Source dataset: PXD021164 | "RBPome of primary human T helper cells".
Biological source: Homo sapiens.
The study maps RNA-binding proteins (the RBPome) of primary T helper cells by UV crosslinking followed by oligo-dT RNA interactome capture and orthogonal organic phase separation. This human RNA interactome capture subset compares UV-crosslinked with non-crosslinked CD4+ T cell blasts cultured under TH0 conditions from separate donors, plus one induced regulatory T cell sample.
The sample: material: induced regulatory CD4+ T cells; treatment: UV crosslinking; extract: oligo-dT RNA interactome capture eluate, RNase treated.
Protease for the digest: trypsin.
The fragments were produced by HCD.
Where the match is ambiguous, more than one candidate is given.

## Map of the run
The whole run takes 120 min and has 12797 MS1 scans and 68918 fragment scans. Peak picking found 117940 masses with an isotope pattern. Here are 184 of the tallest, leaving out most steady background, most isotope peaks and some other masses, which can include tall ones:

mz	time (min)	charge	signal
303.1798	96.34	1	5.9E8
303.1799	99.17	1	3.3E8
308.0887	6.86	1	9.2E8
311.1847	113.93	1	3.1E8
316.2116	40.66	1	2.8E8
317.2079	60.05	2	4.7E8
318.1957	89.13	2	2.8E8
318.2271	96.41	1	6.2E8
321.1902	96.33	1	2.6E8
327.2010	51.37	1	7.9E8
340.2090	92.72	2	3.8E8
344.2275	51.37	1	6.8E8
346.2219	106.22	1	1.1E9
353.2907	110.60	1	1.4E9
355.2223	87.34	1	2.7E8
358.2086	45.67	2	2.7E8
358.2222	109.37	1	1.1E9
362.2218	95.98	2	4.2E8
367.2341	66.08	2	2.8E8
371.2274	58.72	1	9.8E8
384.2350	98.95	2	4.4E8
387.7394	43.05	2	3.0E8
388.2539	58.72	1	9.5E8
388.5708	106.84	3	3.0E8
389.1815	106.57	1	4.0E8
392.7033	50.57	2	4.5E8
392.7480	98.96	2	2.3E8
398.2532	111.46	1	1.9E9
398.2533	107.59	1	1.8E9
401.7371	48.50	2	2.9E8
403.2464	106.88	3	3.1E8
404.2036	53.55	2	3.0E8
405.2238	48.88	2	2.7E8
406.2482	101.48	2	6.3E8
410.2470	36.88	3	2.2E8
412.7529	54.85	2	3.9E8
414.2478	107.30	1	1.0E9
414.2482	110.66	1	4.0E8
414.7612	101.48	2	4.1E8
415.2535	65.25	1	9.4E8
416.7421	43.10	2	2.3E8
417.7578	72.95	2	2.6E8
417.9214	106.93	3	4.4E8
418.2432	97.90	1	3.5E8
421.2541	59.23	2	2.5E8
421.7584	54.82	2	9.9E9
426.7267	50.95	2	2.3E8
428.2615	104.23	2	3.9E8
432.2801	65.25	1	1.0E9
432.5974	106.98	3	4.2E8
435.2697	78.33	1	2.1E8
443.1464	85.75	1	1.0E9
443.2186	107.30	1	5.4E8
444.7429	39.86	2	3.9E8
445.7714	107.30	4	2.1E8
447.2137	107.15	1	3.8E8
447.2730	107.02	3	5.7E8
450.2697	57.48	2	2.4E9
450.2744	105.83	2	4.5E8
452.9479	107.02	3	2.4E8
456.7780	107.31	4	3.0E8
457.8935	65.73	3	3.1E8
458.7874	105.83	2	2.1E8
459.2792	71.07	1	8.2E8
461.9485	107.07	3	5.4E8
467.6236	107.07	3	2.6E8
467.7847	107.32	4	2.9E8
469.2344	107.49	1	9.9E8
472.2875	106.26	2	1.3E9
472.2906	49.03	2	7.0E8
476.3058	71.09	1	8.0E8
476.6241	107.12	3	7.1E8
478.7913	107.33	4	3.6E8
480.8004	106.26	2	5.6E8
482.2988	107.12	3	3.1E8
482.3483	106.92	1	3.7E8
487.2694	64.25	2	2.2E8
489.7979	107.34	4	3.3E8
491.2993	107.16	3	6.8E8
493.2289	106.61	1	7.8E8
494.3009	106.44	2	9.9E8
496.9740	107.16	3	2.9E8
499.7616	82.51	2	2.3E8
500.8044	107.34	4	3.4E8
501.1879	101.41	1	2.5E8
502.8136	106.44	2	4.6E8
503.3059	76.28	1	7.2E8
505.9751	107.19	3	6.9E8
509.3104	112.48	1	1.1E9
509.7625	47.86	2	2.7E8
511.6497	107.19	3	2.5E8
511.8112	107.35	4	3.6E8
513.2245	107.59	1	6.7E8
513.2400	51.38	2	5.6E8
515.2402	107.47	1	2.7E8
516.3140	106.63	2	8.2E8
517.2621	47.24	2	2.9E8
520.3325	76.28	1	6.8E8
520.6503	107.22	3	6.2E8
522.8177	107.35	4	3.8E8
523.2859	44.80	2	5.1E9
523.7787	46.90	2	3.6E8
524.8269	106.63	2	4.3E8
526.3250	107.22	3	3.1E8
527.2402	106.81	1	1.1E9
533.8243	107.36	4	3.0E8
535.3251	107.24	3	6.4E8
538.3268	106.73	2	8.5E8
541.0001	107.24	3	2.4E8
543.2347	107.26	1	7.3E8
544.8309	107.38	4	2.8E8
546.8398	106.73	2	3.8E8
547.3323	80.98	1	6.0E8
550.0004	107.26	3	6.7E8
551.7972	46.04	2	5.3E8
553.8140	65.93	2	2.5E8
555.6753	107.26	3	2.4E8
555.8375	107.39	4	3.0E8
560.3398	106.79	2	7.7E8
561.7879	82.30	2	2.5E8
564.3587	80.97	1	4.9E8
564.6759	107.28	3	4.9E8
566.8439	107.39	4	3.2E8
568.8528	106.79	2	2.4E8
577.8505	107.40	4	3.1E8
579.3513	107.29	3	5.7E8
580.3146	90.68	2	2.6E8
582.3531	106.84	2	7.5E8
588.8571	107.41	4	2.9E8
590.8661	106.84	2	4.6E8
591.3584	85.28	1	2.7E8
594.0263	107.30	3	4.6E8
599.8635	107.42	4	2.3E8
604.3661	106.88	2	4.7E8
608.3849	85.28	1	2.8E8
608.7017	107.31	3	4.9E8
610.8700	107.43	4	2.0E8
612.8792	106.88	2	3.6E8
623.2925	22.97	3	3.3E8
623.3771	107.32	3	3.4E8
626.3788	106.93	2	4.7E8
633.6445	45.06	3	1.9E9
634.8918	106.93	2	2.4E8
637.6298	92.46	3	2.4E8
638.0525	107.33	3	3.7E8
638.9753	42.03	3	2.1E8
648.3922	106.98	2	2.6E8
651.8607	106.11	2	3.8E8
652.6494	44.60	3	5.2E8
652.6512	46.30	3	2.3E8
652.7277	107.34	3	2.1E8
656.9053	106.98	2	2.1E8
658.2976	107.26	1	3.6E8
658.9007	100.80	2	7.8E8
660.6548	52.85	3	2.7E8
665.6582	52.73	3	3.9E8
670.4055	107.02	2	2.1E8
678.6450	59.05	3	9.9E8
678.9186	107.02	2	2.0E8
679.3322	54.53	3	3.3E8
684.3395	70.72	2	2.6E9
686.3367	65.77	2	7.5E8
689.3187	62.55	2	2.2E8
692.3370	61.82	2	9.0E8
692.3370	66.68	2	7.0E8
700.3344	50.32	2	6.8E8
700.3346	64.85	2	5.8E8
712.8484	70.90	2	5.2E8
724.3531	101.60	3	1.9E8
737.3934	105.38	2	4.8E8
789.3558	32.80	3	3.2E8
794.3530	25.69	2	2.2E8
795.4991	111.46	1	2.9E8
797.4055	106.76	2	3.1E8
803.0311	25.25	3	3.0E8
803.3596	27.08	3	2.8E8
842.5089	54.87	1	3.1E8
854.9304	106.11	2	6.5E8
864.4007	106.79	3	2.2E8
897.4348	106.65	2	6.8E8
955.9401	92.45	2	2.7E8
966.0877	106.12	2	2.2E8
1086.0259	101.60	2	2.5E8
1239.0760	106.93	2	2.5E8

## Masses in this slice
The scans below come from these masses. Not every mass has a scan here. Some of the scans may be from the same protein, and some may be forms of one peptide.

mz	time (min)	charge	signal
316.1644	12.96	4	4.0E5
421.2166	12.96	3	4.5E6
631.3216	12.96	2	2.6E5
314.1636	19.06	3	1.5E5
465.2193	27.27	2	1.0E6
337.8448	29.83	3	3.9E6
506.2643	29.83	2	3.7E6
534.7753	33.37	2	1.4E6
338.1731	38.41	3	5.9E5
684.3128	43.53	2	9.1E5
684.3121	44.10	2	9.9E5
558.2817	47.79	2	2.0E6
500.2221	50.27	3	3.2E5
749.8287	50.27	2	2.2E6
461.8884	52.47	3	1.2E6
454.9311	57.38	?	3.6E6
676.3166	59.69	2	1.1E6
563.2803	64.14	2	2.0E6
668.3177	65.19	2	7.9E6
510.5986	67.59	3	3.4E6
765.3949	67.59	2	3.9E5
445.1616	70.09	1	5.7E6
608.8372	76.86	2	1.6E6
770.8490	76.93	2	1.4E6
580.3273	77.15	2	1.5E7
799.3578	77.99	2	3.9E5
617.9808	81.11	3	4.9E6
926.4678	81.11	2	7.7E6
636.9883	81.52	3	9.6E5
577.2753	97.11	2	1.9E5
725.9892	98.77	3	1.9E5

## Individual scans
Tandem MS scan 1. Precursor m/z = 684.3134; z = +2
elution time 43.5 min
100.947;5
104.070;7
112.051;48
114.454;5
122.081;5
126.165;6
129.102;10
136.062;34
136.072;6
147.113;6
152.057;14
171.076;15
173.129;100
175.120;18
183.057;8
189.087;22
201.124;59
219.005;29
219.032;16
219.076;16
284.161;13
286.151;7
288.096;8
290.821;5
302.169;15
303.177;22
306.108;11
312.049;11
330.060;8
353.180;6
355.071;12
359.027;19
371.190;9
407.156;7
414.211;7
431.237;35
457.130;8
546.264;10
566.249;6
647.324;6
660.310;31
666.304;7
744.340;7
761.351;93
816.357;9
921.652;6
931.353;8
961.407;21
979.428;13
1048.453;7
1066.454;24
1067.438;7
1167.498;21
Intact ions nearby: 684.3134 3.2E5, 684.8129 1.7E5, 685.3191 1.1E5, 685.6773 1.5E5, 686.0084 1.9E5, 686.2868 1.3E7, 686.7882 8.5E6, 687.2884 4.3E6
Putative IDs:
1. SLTSW[Dioxidation]TNDQGAR [highly likely]
Protein: Zinc finger CCCH-type antiviral protein 1 (ZC3HAV1, Q7Z2W4)
Interpreted peaks: 171.08 int. TS-H2O, 173.13 a2, 175.12 y1, 189.09 int. TS, 201.12 b2, 284.16 b3-H2O, 286.15 y3-NH3, 288.10 int. SW[Dioxidation]-H2O, 302.17 b3, 303.18 y3, 306.11 int. SW[Dioxidation], 371.19 b4-H2O, 407.16 int. TSW[Dioxidation], 414.21 y4-NH3, 431.24 y4, 546.26 y5, 660.31 y6, 744.34 y7-NH3, 761.35 y7, 961.41 y8-H2O, 979.43 y8, 1048.45 y9-H2O, 1066.45 y9, 1167.50 y10

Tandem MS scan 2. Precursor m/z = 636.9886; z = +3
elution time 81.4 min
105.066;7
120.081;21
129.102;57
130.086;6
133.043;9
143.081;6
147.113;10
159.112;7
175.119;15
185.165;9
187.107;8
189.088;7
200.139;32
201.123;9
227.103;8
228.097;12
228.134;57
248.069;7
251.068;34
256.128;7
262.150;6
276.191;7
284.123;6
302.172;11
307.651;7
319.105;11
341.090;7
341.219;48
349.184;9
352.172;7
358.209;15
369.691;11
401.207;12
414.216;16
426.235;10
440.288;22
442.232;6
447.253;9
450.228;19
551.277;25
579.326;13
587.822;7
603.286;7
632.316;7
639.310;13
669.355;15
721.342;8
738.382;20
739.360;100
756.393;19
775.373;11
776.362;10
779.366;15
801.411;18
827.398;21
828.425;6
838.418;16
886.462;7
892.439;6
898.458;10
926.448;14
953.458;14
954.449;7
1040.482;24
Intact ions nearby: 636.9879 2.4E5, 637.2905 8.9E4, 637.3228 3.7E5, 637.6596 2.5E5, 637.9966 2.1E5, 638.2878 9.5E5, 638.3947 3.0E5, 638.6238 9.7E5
Putative IDs:
1. [Carbamidomethyl]-VALVNDSLSDVTSTTSSR [more likely than not]
Protein: Zinc finger CCCH-type antiviral protein 1 (ZC3HAV1, Q7Z2W4), if the peptide is right
Interpreted peaks: 129.10 a1, 175.12 y1, 189.09 int. TS, 200.14 a2, 201.12 int. SL, 228.13 b2, 262.15 y2, 341.22 b3, 349.18 y3, 440.29 b4, 442.23 int. LVND, 450.23 y4, 551.28 y5, 669.36 b6, 721.34 y7-H2O, 738.38 b7-H2O, 739.36 y7, 756.39 b7, 776.36 y15-NH3 2+, 838.42 y8, 953.46 y9, 1040.48 y10

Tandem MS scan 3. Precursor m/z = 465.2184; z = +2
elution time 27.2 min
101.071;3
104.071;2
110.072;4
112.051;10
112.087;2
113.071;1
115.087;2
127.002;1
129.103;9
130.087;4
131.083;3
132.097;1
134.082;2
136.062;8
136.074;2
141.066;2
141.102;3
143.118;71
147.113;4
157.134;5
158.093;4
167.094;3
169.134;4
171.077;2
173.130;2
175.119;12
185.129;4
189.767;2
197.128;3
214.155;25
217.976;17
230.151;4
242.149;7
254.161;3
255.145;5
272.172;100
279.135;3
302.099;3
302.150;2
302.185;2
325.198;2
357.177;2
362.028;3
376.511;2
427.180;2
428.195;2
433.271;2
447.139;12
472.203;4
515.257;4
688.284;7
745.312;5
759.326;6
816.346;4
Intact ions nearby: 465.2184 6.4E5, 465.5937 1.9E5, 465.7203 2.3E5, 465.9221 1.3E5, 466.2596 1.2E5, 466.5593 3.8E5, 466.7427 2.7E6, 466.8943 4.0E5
Putative IDs:
1. [Carbamidomethyl]-IADDADPR [more likely than not]
Protein: Zinc finger CCCH-type antiviral protein 1 (ZC3HAV1, Q7Z2W4), if the peptide is right
Interpreted peaks: 112.09 immonium R-NH3, 143.12 a1, 158.09 y1-NH3, 175.12 y1, 214.16 a2, 242.15 b2, 254.16 y2-H2O, 255.15 y2-NH3, 272.17 y2, 302.10 int. ADD, 357.18 b3, 472.20 b4, 688.28 y6, 759.33 y7

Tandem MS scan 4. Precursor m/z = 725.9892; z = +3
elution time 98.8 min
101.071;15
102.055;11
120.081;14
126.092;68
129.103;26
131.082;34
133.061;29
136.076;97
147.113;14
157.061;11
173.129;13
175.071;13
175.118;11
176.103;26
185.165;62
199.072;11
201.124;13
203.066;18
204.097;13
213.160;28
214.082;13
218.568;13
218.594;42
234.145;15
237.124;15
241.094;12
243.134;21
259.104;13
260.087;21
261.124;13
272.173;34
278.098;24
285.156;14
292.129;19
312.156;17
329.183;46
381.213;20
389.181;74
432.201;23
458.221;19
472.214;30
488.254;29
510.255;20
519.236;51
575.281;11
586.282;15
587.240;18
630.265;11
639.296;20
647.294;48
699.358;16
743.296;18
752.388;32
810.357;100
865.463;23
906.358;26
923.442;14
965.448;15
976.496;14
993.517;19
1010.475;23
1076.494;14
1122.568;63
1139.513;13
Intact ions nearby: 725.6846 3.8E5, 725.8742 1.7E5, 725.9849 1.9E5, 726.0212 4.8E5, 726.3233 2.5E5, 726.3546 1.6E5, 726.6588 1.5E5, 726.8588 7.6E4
Putative IDs:
1. [Carbamidomethyl]-NSNVDSSYLESLYQSC[Carbamidomethyl]PR [more likely than not]
Protein: Zinc finger CCCH-type antiviral protein 1 (ZC3HAV1, Q7Z2W4), if the peptide is right
Interpreted peaks: 101.07 immonium Q, 102.06 immonium E, 136.08 immonium Y, 175.12 y1, 241.09 b2-H2O, 259.10 b2, 272.17 y2, 432.20 y3, 472.21 b4, 519.24 y4, 587.24 b5, 630.27 y5-NH3, 647.29 y5, 743.30 b7-H2O, 810.36 y6, 906.36 b8-H2O, 923.44 y7, 1010.48 y8, 1139.51 y9

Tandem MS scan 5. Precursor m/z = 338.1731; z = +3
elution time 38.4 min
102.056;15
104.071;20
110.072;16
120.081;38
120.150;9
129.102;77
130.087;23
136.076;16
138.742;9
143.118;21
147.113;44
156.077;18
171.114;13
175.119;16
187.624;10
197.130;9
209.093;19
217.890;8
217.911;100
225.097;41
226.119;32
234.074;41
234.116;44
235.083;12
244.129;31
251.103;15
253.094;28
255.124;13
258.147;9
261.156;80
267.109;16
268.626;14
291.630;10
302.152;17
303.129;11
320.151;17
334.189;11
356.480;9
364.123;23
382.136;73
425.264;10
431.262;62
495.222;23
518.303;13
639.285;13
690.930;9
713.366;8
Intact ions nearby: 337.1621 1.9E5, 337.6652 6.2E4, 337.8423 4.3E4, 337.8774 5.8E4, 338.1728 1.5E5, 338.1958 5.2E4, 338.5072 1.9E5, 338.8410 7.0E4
Putative IDs:
1. N[Deamidated]HELSGLNK [almost certain]
Protein: Zinc finger CCCH-type antiviral protein 1 (ZC3HAV1, Q7Z2W4)
Interpreted peaks: 102.06 immonium E, 110.07 immonium H, 129.10 y1-H2O, 130.09 y1-NH3, 143.12 int. GL-CO, 147.11 y1, 171.11 int. GL, 187.62 y3 2+, 225.10 a2, 235.08 b2-H2O, 244.13 y2-NH3, 253.09 b2, 258.15 int. LSG, 261.16 y2, 267.11 int. HE, 291.63 b5 2+, 364.12 b3-H2O, 382.14 b3, 431.26 y4, 495.22 b4

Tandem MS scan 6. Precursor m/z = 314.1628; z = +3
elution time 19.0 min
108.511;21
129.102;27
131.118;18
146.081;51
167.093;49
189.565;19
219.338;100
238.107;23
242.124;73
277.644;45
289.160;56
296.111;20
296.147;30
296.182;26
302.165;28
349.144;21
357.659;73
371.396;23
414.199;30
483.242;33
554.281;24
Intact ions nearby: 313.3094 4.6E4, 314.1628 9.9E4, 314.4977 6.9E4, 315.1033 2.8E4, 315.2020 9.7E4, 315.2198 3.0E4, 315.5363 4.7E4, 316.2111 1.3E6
Putative IDs:
1. ILC[Carbamidomethyl]AH[Carbamidomethyl]GGR [more likely than not]
Protein: Zinc finger CCCH-type antiviral protein 1 (ZC3HAV1, Q7Z2W4), if the peptide is right
Interpreted peaks: 242.12 y4 2+, 277.64 y5 2+, 289.16 y3, 349.14 y6-NH3 2+, 357.66 y6 2+, 414.20 y7 2+, 483.24 y4, 554.28 y5

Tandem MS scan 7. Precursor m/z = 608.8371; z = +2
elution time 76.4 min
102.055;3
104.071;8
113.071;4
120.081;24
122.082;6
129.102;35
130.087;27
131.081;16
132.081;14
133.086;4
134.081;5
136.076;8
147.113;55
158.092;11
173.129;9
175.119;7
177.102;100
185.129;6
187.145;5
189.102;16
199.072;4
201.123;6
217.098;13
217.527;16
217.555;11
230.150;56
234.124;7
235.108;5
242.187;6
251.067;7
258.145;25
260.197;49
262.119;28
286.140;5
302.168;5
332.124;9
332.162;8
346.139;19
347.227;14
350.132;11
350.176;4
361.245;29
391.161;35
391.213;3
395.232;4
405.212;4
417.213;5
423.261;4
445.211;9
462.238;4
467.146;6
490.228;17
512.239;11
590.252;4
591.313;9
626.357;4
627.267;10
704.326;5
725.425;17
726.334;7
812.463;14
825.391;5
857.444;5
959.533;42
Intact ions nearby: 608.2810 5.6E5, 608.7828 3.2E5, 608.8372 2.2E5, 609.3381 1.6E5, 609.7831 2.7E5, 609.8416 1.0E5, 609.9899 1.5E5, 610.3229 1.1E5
Putative IDs: no reliable match

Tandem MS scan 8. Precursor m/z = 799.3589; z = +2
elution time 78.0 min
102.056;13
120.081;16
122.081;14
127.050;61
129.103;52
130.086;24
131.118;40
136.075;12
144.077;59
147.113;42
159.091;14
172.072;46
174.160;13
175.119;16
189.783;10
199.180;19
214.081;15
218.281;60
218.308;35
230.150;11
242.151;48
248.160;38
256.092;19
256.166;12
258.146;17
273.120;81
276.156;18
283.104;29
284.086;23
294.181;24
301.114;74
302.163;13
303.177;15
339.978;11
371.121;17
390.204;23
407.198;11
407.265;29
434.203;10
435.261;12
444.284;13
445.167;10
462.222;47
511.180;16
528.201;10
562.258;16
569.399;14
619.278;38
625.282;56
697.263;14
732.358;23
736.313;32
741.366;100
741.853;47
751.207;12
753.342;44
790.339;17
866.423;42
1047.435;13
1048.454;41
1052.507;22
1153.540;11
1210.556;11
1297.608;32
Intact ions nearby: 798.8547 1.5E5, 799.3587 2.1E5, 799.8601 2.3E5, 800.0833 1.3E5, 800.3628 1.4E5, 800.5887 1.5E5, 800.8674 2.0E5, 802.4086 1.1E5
Putative IDs:
1. [Carbamidomethyl]-NESGTWIQYGEEK [more likely than not]
2. NE[Carbamidomethyl]SGTWIQYGEEK [less likely]
Protein: Zinc finger CCCH-type antiviral protein 1 (ZC3HAV1, Q7Z2W4)
Interpreted peaks, assuming the first: 102.06 immonium E, 129.10 y1-H2O, 130.09 y1-NH3, 136.08 immonium Y, 144.08 a1, 147.11 y1, 159.09 immonium W, 172.07 b1, 242.15 int. IQ, 258.15 y2-H2O, 273.12 a2, 276.16 y2, 283.10 b2-H2O, 284.09 b2-NH3, 301.11 b2, 371.12 b3-NH3, 445.17 b4, 462.22 y4, 528.20 b5-H2O, 625.28 y5, 736.31 y6-NH3, 753.34 y6, 866.42 y7, 1052.51 y8, 1297.61 y11

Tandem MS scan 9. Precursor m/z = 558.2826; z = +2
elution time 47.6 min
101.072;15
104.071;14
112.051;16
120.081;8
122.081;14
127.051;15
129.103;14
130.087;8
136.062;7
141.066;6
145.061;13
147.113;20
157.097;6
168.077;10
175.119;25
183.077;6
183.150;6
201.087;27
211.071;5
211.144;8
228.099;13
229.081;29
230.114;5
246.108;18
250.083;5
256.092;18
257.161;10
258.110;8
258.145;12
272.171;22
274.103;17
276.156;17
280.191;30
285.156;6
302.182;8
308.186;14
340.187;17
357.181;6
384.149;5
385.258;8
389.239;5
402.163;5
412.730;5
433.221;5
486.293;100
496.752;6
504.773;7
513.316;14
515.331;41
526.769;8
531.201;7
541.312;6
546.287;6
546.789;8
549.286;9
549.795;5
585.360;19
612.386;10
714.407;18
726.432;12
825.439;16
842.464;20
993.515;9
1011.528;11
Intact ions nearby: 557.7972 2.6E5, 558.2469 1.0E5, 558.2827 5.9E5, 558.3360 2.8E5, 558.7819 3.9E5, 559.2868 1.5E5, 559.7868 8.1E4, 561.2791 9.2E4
Putative IDs:
1. [Carbamidomethyl]-DTQEVPLEK [more likely than not]
2. D[Carbamidomethyl]TQEVPLEK [less likely]
Protein: YTH domain-containing family protein 2 (YTHDF2, Q9Y5A9) (or a close relative), if the peptide is right
Interpreted peaks, assuming the first: 101.07 immonium Q, 129.10 y1-H2O, 130.09 y1-NH3, 145.06 a1, 147.11 y1, 246.11 a2, 256.09 b2-H2O, 258.15 y2-H2O, 274.10 b2, 276.16 y2, 340.19 int. PLE, 384.15 b3-H2O, 389.24 y3, 402.16 b3, 412.73 y7-H2O 2+, 486.29 y4, 531.20 b4, 585.36 y5, 714.41 y6, 825.44 y7-NH3, 842.46 y7

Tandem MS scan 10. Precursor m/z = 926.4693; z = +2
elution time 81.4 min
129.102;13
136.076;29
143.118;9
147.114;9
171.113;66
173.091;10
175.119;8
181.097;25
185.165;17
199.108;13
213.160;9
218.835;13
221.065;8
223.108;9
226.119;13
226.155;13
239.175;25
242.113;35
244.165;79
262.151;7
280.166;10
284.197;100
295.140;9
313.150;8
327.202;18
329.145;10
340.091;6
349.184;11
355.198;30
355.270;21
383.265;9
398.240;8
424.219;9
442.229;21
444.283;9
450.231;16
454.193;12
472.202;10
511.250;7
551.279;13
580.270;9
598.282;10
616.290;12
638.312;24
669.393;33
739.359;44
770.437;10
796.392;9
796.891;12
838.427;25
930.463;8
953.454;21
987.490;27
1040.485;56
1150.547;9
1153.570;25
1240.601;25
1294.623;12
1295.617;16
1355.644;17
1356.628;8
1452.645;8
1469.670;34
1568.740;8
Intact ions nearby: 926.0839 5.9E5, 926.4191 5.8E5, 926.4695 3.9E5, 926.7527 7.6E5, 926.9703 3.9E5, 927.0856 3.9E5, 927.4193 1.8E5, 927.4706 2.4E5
Putative IDs:
1. VALVNDSLSDVTSTTSSR [almost certain]
Protein: Zinc finger CCCH-type antiviral protein 1 (ZC3HAV1, Q7Z2W4)
Interpreted peaks: 143.12 a2, 171.11 b2, 175.12 y1, 185.17 int. LV-CO, 213.16 int. LV, 262.15 y2, 284.20 b3, 327.20 int. LVN, 329.15 int. VND, 349.18 y3, 355.27 a4, 383.27 b4, 398.24 int. ALVN, 442.23 int. LVND, 450.23 y4, 551.28 y5, 638.31 y6, 739.36 y7, 838.43 y8, 953.45 y9, 1040.49 y10, 1153.57 y11, 1240.60 y12, 1452.65 y14-NH3, 1469.67 y14, 1568.74 y15

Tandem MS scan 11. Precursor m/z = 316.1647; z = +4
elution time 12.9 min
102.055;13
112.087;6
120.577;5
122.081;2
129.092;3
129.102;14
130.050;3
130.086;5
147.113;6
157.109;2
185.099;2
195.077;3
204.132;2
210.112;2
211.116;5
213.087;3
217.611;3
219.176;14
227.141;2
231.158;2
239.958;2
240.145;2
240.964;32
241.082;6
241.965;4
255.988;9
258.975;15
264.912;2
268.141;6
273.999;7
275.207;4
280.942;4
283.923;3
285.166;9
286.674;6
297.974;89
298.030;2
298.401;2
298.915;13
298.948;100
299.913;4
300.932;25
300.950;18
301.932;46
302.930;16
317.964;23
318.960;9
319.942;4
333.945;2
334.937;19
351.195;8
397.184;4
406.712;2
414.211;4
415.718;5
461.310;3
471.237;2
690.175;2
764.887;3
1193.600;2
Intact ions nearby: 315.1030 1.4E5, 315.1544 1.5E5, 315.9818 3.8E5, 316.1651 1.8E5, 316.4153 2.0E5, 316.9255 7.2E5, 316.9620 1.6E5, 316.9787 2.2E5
Putative IDs:
1. RQEEEESVKK [highly likely]
Protein: YTH domain-containing family protein 2 (YTHDF2, Q9Y5A9)
Interpreted peaks: 102.06 immonium E, 112.09 immonium R-NH3, 129.10 y1-H2O, 130.09 y1-NH3, 147.11 y1, 231.16 y4 2+, 268.14 b2-NH3, 275.21 y2, 285.17 b2, 286.67 y5-H2O 2+, 351.20 y6-H2O 2+, 397.18 b3-NH3, 414.21 b3, 415.72 y7-H2O 2+, 461.31 y4

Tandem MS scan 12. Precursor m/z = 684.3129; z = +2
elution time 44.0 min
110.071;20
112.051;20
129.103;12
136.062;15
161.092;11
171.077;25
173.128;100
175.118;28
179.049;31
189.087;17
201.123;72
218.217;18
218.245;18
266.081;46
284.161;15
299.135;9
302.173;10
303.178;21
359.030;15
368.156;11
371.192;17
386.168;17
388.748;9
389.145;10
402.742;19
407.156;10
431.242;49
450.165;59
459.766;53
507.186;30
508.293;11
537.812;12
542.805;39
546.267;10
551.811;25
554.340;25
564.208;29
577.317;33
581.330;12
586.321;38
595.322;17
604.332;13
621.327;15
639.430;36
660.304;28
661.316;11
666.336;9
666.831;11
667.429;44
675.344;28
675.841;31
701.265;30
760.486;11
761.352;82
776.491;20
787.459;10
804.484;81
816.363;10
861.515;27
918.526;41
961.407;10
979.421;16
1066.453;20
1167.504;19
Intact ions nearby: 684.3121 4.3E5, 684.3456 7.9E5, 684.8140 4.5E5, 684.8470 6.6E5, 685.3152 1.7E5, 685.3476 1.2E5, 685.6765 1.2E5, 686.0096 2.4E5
The same precursor as scan 1. The peaks in common include scan 1's y3, y4, y5, y6, y7, y8, y9 and y10.
Putative IDs:
1. SLTSW[Dioxidation]TNDQGAR [highly likely]
Protein: Zinc finger CCCH-type antiviral protein 1 (ZC3HAV1, Q7Z2W4)
Interpreted peaks: 173.13 a2, 175.12 y1, 201.12 b2, 284.16 b3-H2O, 302.17 b3, 303.18 y3, 371.19 b4-H2O, 389.15 int. TSW[Dioxidation]-H2O, 407.16 int. TSW[Dioxidation], 431.24 y4, 546.27 y5, 660.30 y6, 761.35 y7, 961.41 y8-H2O, 979.42 y8, 1066.45 y9, 1167.50 y10

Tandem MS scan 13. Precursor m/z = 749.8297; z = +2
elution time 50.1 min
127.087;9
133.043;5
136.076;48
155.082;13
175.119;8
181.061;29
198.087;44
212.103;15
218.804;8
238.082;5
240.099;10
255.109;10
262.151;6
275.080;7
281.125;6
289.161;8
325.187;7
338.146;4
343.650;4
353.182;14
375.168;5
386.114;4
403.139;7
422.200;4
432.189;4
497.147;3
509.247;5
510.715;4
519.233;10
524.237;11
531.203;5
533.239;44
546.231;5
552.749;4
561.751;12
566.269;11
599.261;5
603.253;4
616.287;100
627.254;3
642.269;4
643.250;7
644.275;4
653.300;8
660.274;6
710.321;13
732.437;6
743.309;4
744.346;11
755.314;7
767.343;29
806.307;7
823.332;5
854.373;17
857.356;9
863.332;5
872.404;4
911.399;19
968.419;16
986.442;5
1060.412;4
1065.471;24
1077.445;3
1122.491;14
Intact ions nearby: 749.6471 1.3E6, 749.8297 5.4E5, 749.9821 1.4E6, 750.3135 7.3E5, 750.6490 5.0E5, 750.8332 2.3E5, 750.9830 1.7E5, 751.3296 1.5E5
Putative IDs:
1. [Gln->pyro-Glu]-QQIC[Carbamidomethyl]NQQPPC[Carbamidomethyl]SR [almost certain]
Protein: Zinc finger CCCH-type antiviral protein 1 (ZC3HAV1, Q7Z2W4)
Interpreted peaks: 133.04 immonium C(cam), 175.12 y1, 212.10 a2, 240.10 b2, 262.15 y2, 325.19 a3, 353.18 b3, 403.14 int. C[Carbamidomethyl]NQ, 519.23 y4, 599.26 y5-NH3, 616.29 y5, 627.25 b5, 744.35 y6, 755.31 b6, 872.40 y7, 986.44 y8

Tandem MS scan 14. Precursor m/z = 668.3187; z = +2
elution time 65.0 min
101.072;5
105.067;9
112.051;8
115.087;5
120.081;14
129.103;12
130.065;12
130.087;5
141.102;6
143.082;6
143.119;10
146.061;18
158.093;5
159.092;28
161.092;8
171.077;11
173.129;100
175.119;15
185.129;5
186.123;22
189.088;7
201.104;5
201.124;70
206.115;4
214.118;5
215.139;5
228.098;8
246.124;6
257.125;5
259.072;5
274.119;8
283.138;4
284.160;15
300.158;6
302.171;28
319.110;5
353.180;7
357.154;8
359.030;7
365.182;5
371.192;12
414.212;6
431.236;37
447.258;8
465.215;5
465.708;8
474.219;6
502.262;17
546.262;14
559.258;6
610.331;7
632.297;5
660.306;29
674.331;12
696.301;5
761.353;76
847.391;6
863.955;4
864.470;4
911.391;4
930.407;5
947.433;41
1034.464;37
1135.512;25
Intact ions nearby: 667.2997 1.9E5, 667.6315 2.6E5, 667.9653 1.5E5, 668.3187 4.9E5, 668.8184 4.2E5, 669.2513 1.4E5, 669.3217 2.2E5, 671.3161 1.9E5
Relative to scan 12, this peptide measures about 31.99 Da lighter. The peaks in common include scan 12's b2, b3, y1, y4, y5, y6 and y7. Shifted by that mass: scan 12's y8 to 947.43, y9 to 1034.46, y10 to 1135.51.
Putative IDs:
1. SLTSWTNDQGAR [almost certain]
Protein: Zinc finger CCCH-type antiviral protein 1 (ZC3HAV1, Q7Z2W4)
Interpreted peaks: 101.07 immonium Q, 158.09 y1-NH3, 159.09 immonium W, 161.09 int. TS-CO, 171.08 int. TS-H2O, 173.13 a2, 175.12 y1, 189.09 int. TS, 201.12 b2, 215.14 int. LT, 246.12 int. SW-CO, 257.13 int. QGA, 274.12 int. SW, 284.16 b3-H2O, 302.17 b3, 371.19 b4-H2O, 414.21 y4-NH3, 431.24 y4, 465.22 y8-H2O 2+, 465.71 y8-NH3 2+, 474.22 y8 2+, 546.26 y5, 559.26 y10-H2O 2+, 660.31 y6, 761.35 y7, 930.41 y8-NH3, 947.43 y8, 1034.46 y9, 1135.51 y10

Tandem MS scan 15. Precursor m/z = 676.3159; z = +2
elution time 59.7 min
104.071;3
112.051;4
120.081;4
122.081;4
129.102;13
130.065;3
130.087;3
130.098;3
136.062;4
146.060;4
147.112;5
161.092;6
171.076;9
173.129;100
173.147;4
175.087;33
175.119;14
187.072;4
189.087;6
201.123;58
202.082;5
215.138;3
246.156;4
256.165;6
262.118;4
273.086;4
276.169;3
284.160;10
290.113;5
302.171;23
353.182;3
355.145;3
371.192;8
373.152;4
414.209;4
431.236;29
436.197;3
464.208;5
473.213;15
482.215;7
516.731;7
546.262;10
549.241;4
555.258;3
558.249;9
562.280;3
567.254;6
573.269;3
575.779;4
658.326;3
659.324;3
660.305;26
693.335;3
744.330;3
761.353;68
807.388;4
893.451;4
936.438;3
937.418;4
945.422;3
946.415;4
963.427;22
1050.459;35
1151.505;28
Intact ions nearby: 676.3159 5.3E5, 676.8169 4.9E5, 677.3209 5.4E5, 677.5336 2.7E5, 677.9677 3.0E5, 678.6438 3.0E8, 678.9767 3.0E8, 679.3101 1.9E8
Compared with scan 14, this peptide measures about 15.99 Da heavier. Recurring here: that scan's b2, b3, y1, y4, y5, y6 and y7. Shifted by that mass, divided by the ion's charge: scan 14's y8 to 963.43, y8 2+ to 482.22, y9 to 1050.46, y10 to 1151.51.
Putative IDs:
1. SLTSW[Oxidation]TNDQGAR [highly likely]
Protein: Zinc finger CCCH-type antiviral protein 1 (ZC3HAV1, Q7Z2W4)
Interpreted peaks: 161.09 int. TS-CO, 171.08 int. TS-H2O, 173.13 a2, 175.12 y1, 189.09 int. TS, 201.12 b2, 215.14 int. LT, 246.16 y2, 262.12 int. SW[Oxidation]-CO, 284.16 b3-H2O, 290.11 int. SW[Oxidation], 302.17 b3, 371.19 b4-H2O, 414.21 y4-NH3, 431.24 y4, 473.21 y8-H2O 2+, 482.22 y8 2+, 516.73 y9-H2O 2+, 546.26 y5, 567.25 y10-H2O 2+, 573.27 b5-H2O, 660.31 y6, 744.33 y7-NH3, 761.35 y7, 945.42 y8-H2O, 963.43 y8, 1050.46 y9, 1151.51 y10

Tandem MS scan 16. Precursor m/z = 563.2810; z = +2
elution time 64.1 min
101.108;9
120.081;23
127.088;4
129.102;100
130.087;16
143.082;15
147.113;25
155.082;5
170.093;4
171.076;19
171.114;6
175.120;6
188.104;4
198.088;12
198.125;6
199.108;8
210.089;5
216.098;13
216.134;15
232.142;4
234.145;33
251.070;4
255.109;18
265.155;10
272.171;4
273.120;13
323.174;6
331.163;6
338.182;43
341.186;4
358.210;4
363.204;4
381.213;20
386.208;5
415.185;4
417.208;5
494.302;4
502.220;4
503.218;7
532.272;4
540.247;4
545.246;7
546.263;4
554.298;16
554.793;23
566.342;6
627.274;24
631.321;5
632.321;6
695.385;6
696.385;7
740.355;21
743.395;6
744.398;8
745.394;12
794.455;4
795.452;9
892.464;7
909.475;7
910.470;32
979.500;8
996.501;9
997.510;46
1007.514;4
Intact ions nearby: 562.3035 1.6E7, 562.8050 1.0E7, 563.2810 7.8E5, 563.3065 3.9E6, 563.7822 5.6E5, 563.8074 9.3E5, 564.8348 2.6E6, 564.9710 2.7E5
Putative IDs:
1. [Carbamidomethyl]-GTGLLSSDYR [more likely than not]
Protein: Zinc finger CCCH-type antiviral protein 1 (ZC3HAV1, Q7Z2W4), if the peptide is right
Interpreted peaks: 175.12 y1, 188.10 a2, 198.09 b2-H2O, 216.10 b2, 255.11 b3-H2O, 273.12 b3, 338.18 y2, 358.21 a4, 386.21 b4, 540.25 y4, 627.27 y5, 740.36 y6, 892.46 y8-H2O, 910.47 y8

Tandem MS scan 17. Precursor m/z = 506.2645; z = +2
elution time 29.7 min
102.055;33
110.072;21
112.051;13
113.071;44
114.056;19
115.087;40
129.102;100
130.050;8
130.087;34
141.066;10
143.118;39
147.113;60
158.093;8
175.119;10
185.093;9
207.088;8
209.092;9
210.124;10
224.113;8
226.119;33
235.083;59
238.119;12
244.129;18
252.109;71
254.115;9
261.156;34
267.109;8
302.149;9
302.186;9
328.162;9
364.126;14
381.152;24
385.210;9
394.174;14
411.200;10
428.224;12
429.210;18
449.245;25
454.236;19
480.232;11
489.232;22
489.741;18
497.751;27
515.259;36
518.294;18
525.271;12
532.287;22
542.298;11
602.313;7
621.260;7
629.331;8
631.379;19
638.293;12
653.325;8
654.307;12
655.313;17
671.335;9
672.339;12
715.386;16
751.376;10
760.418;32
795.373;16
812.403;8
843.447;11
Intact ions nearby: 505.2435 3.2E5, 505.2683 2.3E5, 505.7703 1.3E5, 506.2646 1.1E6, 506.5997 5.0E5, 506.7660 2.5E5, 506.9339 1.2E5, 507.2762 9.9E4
Relative to scan 5, the neutral mass is about 0.98 Da lighter. The peaks in common include scan 5's y1 and y2. Shifted by that mass: scan 5's b2 to 252.11, b3 to 381.15.
Putative IDs:
1. NHELSGLNK [almost certain]
Protein: Zinc finger CCCH-type antiviral protein 1 (ZC3HAV1, Q7Z2W4)
Interpreted peaks: 102.06 immonium E, 110.07 immonium H, 129.10 y1-H2O, 130.09 y1-NH3, 147.11 y1, 224.11 a2, 235.08 b2-NH3, 244.13 y2-NH3, 252.11 b2, 261.16 y2, 364.13 b3-NH3, 381.15 b3, 449.25 y8 2+, 497.75 prec-NH3 2+, 518.29 y5, 621.26 b6-NH3, 631.38 y6, 638.29 b6, 751.38 b7, 760.42 y7

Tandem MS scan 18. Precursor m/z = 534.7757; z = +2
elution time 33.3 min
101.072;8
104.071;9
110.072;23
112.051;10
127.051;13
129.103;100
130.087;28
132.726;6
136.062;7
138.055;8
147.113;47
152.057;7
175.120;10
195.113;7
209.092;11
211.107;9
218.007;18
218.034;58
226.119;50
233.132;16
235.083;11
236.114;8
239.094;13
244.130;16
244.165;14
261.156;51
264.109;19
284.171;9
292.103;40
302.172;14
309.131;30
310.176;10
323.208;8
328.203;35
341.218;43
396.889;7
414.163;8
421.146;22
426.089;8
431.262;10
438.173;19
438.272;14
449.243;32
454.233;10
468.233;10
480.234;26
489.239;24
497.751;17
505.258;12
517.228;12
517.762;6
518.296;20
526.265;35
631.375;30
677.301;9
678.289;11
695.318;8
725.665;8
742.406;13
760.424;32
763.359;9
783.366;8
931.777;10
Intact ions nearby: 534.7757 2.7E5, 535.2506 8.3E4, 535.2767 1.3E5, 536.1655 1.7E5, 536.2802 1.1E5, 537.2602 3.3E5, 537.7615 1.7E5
Against scan 17, this peptide measures about 57.02 Da heavier. Recurring here: that scan's y1, y2, y5, y6, y7 and y8 2+. Shifted by that mass: that scan's b2 to 309.13, b3 to 438.17.
Putative IDs:
1. [Carbamidomethyl]-NHELSGLNK [more likely than not]
2. NH[Carbamidomethyl]ELSGLNK [less likely]
Protein: Zinc finger CCCH-type antiviral protein 1 (ZC3HAV1, Q7Z2W4)
Interpreted peaks, assuming the first: 110.07 immonium H, 129.10 y1-H2O, 130.09 y1-NH3, 147.11 y1, 244.13 y2-NH3, 261.16 y2, 292.10 b2-NH3, 309.13 b2, 421.15 b3-NH3, 431.26 y4, 438.17 b3, 449.24 y8 2+, 518.30 y5, 526.27 prec-NH3 2+, 631.38 y6, 677.30 b6-H2O, 678.29 b6-NH3, 742.41 y7-H2O, 760.42 y7

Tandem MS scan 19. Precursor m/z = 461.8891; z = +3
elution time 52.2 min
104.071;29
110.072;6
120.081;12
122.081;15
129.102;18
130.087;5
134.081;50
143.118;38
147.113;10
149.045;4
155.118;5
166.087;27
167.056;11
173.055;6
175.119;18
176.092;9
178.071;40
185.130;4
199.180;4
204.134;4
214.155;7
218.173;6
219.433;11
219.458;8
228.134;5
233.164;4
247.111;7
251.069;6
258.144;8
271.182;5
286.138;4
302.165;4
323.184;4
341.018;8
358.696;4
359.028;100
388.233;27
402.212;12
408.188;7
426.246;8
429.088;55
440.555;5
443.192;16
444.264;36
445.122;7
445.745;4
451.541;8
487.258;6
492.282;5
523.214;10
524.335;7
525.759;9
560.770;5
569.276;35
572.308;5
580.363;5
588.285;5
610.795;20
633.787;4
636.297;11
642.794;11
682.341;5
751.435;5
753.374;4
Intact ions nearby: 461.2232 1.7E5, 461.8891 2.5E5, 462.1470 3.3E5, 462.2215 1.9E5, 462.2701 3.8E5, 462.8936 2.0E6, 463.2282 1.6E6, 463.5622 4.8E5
Putative IDs:
1. VM[Oxidation]SC[Carbamidomethyl]DSFPIRR [almost certain]
Protein: Zinc finger CCCH-type antiviral protein 1 (ZC3HAV1, Q7Z2W4)
Interpreted peaks: 120.08 immonium F, 175.12 y1, 247.11 b2, 271.18 y4 2+, 388.23 y6 2+, 440.56 prec-CH4SO 3+, 445.75 y7 2+, 524.34 y4-NH3, 525.76 y8 2+, 569.28 y9 2+, 610.80 y10-CH4SO 2+, 633.79 y10-H2O 2+, 642.79 y10 2+

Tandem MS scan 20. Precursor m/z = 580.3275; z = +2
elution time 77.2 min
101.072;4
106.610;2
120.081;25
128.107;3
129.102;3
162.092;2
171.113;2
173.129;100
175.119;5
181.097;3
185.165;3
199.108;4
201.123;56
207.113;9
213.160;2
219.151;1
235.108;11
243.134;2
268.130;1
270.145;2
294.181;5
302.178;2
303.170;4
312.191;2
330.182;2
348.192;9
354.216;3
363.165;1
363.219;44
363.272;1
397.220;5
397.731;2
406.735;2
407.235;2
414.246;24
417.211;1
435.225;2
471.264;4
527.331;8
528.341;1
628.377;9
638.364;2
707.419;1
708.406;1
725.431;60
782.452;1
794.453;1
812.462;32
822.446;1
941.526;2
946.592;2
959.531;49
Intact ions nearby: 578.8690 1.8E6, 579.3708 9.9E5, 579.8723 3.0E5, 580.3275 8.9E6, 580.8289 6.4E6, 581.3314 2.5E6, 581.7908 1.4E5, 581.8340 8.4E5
Putative IDs:
1. TVFSPTLPAAR [almost certain]
Protein: Zinc finger CCCH-type antiviral protein 1 (ZC3HAV1, Q7Z2W4)
Interpreted peaks: 120.08 immonium F, 171.11 int. PT-CO, 173.13 a2, 175.12 y1, 181.10 int. PT-H2O, 199.11 int. PT, 201.12 b2, 207.11 int. FS-CO, 235.11 int. FS, 294.18 int. PTL-H2O, 312.19 int. PTL, 330.18 b3-H2O, 348.19 b3, 354.22 y7-H2O 2+, 363.22 y7 2+, 397.22 y4-NH3, 397.73 y8-H2O 2+, 406.74 y8 2+, 414.25 y4, 417.21 b4-H2O, 435.23 b4, 471.26 y9-H2O 2+, 527.33 y5, 628.38 y6, 707.42 y7-H2O, 708.41 y7-NH3, 725.43 y7, 794.45 y8-H2O, 812.46 y8, 941.53 y9-H2O, 959.53 y9

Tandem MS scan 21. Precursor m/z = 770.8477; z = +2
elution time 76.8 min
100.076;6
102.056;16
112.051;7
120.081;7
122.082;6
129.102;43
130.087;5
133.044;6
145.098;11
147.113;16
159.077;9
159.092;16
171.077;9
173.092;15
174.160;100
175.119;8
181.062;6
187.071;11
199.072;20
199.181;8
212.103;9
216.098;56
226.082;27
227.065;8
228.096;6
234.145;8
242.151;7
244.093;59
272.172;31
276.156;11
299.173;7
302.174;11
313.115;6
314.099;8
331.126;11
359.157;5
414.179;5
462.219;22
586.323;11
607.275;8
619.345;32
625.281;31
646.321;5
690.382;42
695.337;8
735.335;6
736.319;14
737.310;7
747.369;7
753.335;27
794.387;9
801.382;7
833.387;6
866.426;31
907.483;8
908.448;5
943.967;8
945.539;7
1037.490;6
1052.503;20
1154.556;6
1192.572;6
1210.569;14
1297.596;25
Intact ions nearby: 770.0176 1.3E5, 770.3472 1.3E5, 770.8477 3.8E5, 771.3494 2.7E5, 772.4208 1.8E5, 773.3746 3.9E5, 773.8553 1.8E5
Putative IDs:
1. NESGTWIQYGEEK [almost certain]
Protein: Zinc finger CCCH-type antiviral protein 1 (ZC3HAV1, Q7Z2W4)
Interpreted peaks: 102.06 immonium E, 129.10 y1-H2O, 130.09 y1-NH3, 147.11 y1, 159.08 int. GT, 159.09 immonium W, 187.07 int. GE, 216.10 a2, 226.08 b2-H2O, 227.07 b2-NH3, 242.15 int. IQ, 244.09 b2, 276.16 y2, 313.12 b3-H2O, 314.10 b3-NH3, 331.13 b3, 462.22 y4, 607.28 y5-H2O, 625.28 y5, 735.34 y6-H2O, 736.32 y6-NH3, 753.34 y6, 866.43 y7, 1052.50 y8, 1192.57 y10-H2O, 1210.57 y10, 1297.60 y11

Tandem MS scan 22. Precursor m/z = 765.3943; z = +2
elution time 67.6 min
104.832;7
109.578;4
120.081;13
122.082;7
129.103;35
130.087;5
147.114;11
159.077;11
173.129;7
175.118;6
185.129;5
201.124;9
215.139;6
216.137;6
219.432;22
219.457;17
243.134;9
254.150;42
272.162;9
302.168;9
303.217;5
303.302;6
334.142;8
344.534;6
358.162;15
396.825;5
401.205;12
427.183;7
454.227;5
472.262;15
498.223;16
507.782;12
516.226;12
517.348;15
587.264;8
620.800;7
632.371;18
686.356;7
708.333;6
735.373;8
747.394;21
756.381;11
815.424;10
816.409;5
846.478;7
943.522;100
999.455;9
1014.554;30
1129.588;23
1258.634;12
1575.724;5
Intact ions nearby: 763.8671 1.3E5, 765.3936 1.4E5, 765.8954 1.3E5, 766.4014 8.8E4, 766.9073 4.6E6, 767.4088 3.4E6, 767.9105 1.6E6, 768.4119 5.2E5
Putative IDs:
1. ASLEDAPVDDLTRK [almost certain]
Protein: Zinc finger CCCH-type antiviral protein 1 (ZC3HAV1, Q7Z2W4)
Interpreted peaks: 129.10 y1-H2O, 130.09 y1-NH3, 147.11 y1, 159.08 b2, 173.13 int. SL-CO, 201.12 int. SL, 215.14 int. LT, 243.13 int. LE, 254.15 b3-H2O, 272.16 b3, 303.22 y2, 358.16 int. LED, 401.21 b4, 427.18 int. PVDD, 472.26 y8 2+, 498.22 b5-H2O, 507.78 y9 2+, 516.23 b5, 517.35 y4, 587.26 b6, 620.80 y11-H2O 2+, 632.37 y5, 686.36 y12 2+, 747.39 y6, 756.38 prec-H2O 2+, 846.48 y7, 943.52 y8, 1014.55 y9, 1129.59 y10, 1258.63 y11

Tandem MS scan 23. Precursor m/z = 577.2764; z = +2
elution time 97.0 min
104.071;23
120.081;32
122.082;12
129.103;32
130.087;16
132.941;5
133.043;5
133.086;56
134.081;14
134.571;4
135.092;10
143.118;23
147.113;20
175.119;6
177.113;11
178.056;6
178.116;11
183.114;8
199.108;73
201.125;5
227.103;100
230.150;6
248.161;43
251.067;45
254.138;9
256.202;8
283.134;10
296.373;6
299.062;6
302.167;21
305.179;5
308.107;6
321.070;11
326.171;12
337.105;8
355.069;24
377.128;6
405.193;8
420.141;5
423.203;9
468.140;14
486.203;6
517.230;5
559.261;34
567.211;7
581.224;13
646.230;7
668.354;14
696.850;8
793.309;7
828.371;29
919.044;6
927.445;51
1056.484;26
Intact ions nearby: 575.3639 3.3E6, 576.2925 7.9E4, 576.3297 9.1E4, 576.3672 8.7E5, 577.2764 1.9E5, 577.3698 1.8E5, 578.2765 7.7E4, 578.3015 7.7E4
Putative IDs:
1. PEVC[Carbamidomethyl]C[Carbamidomethyl]FITK [highly likely]
Protein: Zinc finger CCCH-type antiviral protein 1 (ZC3HAV1, Q7Z2W4)
Interpreted peaks: 120.08 immonium F, 129.10 y1-H2O, 130.09 y1-NH3, 133.04 immonium C(cam), 147.11 y1, 199.11 a2, 227.10 b2, 230.15 y2-H2O, 248.16 y2, 308.11 int. C[Carbamidomethyl]F, 321.07 int. C[Carbamidomethyl]C[Carbamidomethyl], 326.17 b3, 420.14 int. VC[Carbamidomethyl]C[Carbamidomethyl], 468.14 int. C[Carbamidomethyl]C[Carbamidomethyl]F, 486.20 b4, 581.22 int. C[Carbamidomethyl]C[Carbamidomethyl]FI, 646.23 b5, 668.35 y5, 793.31 b6, 828.37 y6, 927.45 y7, 1056.48 y8

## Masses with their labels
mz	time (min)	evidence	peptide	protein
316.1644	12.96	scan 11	RQEEEESVKK	YTHDF2
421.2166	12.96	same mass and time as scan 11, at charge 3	RQEEEESVKK	YTHDF2
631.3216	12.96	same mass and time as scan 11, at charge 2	RQEEEESVKK	YTHDF2
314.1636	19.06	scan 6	ILC[Carbamidomethyl]AH[Carbamidomethyl]GGR (uncertain)	ZC3HAV1, if the peptide is right
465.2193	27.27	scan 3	[Carbamidomethyl]-IADDADPR (uncertain)	ZC3HAV1, if the peptide is right
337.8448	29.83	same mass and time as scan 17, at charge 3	NHELSGLNK	ZC3HAV1
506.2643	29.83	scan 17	NHELSGLNK	ZC3HAV1
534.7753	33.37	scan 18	[Carbamidomethyl]-NHELSGLNK (site uncertain)	ZC3HAV1
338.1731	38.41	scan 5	N[Deamidated]HELSGLNK	ZC3HAV1
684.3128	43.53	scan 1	SLTSW[Dioxidation]TNDQGAR	ZC3HAV1
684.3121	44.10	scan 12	SLTSW[Dioxidation]TNDQGAR	ZC3HAV1
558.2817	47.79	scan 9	[Carbamidomethyl]-DTQEVPLEK (uncertain)	YTHDF2 (or a close relative), if the peptide is right
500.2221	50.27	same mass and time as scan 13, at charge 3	[Gln->pyro-Glu]-QQIC[Carbamidomethyl]NQQPPC[Carbamidomethyl]SR	ZC3HAV1
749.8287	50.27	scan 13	[Gln->pyro-Glu]-QQIC[Carbamidomethyl]NQQPPC[Carbamidomethyl]SR	ZC3HAV1
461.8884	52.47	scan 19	VM[Oxidation]SC[Carbamidomethyl]DSFPIRR	ZC3HAV1
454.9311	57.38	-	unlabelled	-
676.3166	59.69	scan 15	SLTSW[Oxidation]TNDQGAR	ZC3HAV1
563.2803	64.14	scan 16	[Carbamidomethyl]-GTGLLSSDYR (uncertain)	ZC3HAV1, if the peptide is right
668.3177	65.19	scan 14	SLTSWTNDQGAR	ZC3HAV1
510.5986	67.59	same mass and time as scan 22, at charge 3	ASLEDAPVDDLTRK	ZC3HAV1
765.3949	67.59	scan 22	ASLEDAPVDDLTRK	ZC3HAV1
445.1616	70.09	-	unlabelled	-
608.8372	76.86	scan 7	unlabelled	-
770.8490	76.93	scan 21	NESGTWIQYGEEK	ZC3HAV1
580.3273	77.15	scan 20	TVFSPTLPAAR	ZC3HAV1
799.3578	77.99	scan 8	[Carbamidomethyl]-NESGTWIQYGEEK (site uncertain)	ZC3HAV1
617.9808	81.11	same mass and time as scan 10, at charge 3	VALVNDSLSDVTSTTSSR	ZC3HAV1
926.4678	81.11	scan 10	VALVNDSLSDVTSTTSSR	ZC3HAV1
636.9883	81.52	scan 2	[Carbamidomethyl]-VALVNDSLSDVTSTTSSR (uncertain)	ZC3HAV1, if the peptide is right
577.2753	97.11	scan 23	PEVC[Carbamidomethyl]C[Carbamidomethyl]FITK	ZC3HAV1
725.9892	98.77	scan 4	[Carbamidomethyl]-NSNVDSSYLESLYQSC[Carbamidomethyl]PR (uncertain)	ZC3HAV1, if the peptide is right

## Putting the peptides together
- Scans 1, 5, 8, 10, 12, 13, 14, 15, 17, 18, 19, 20, 21, 22 and 23: 9 peptides of Zinc finger CCCH-type antiviral protein 1 (ZC3HAV1, Q7Z2W4). These scans cover residues 4-12, 123-131, 159-170, 283-296, 361-372, 375-385, 486-503, 578-588 and 613-625 of its 902 residues. Scans 2, 3, 4, 6 and 16 may belong here too.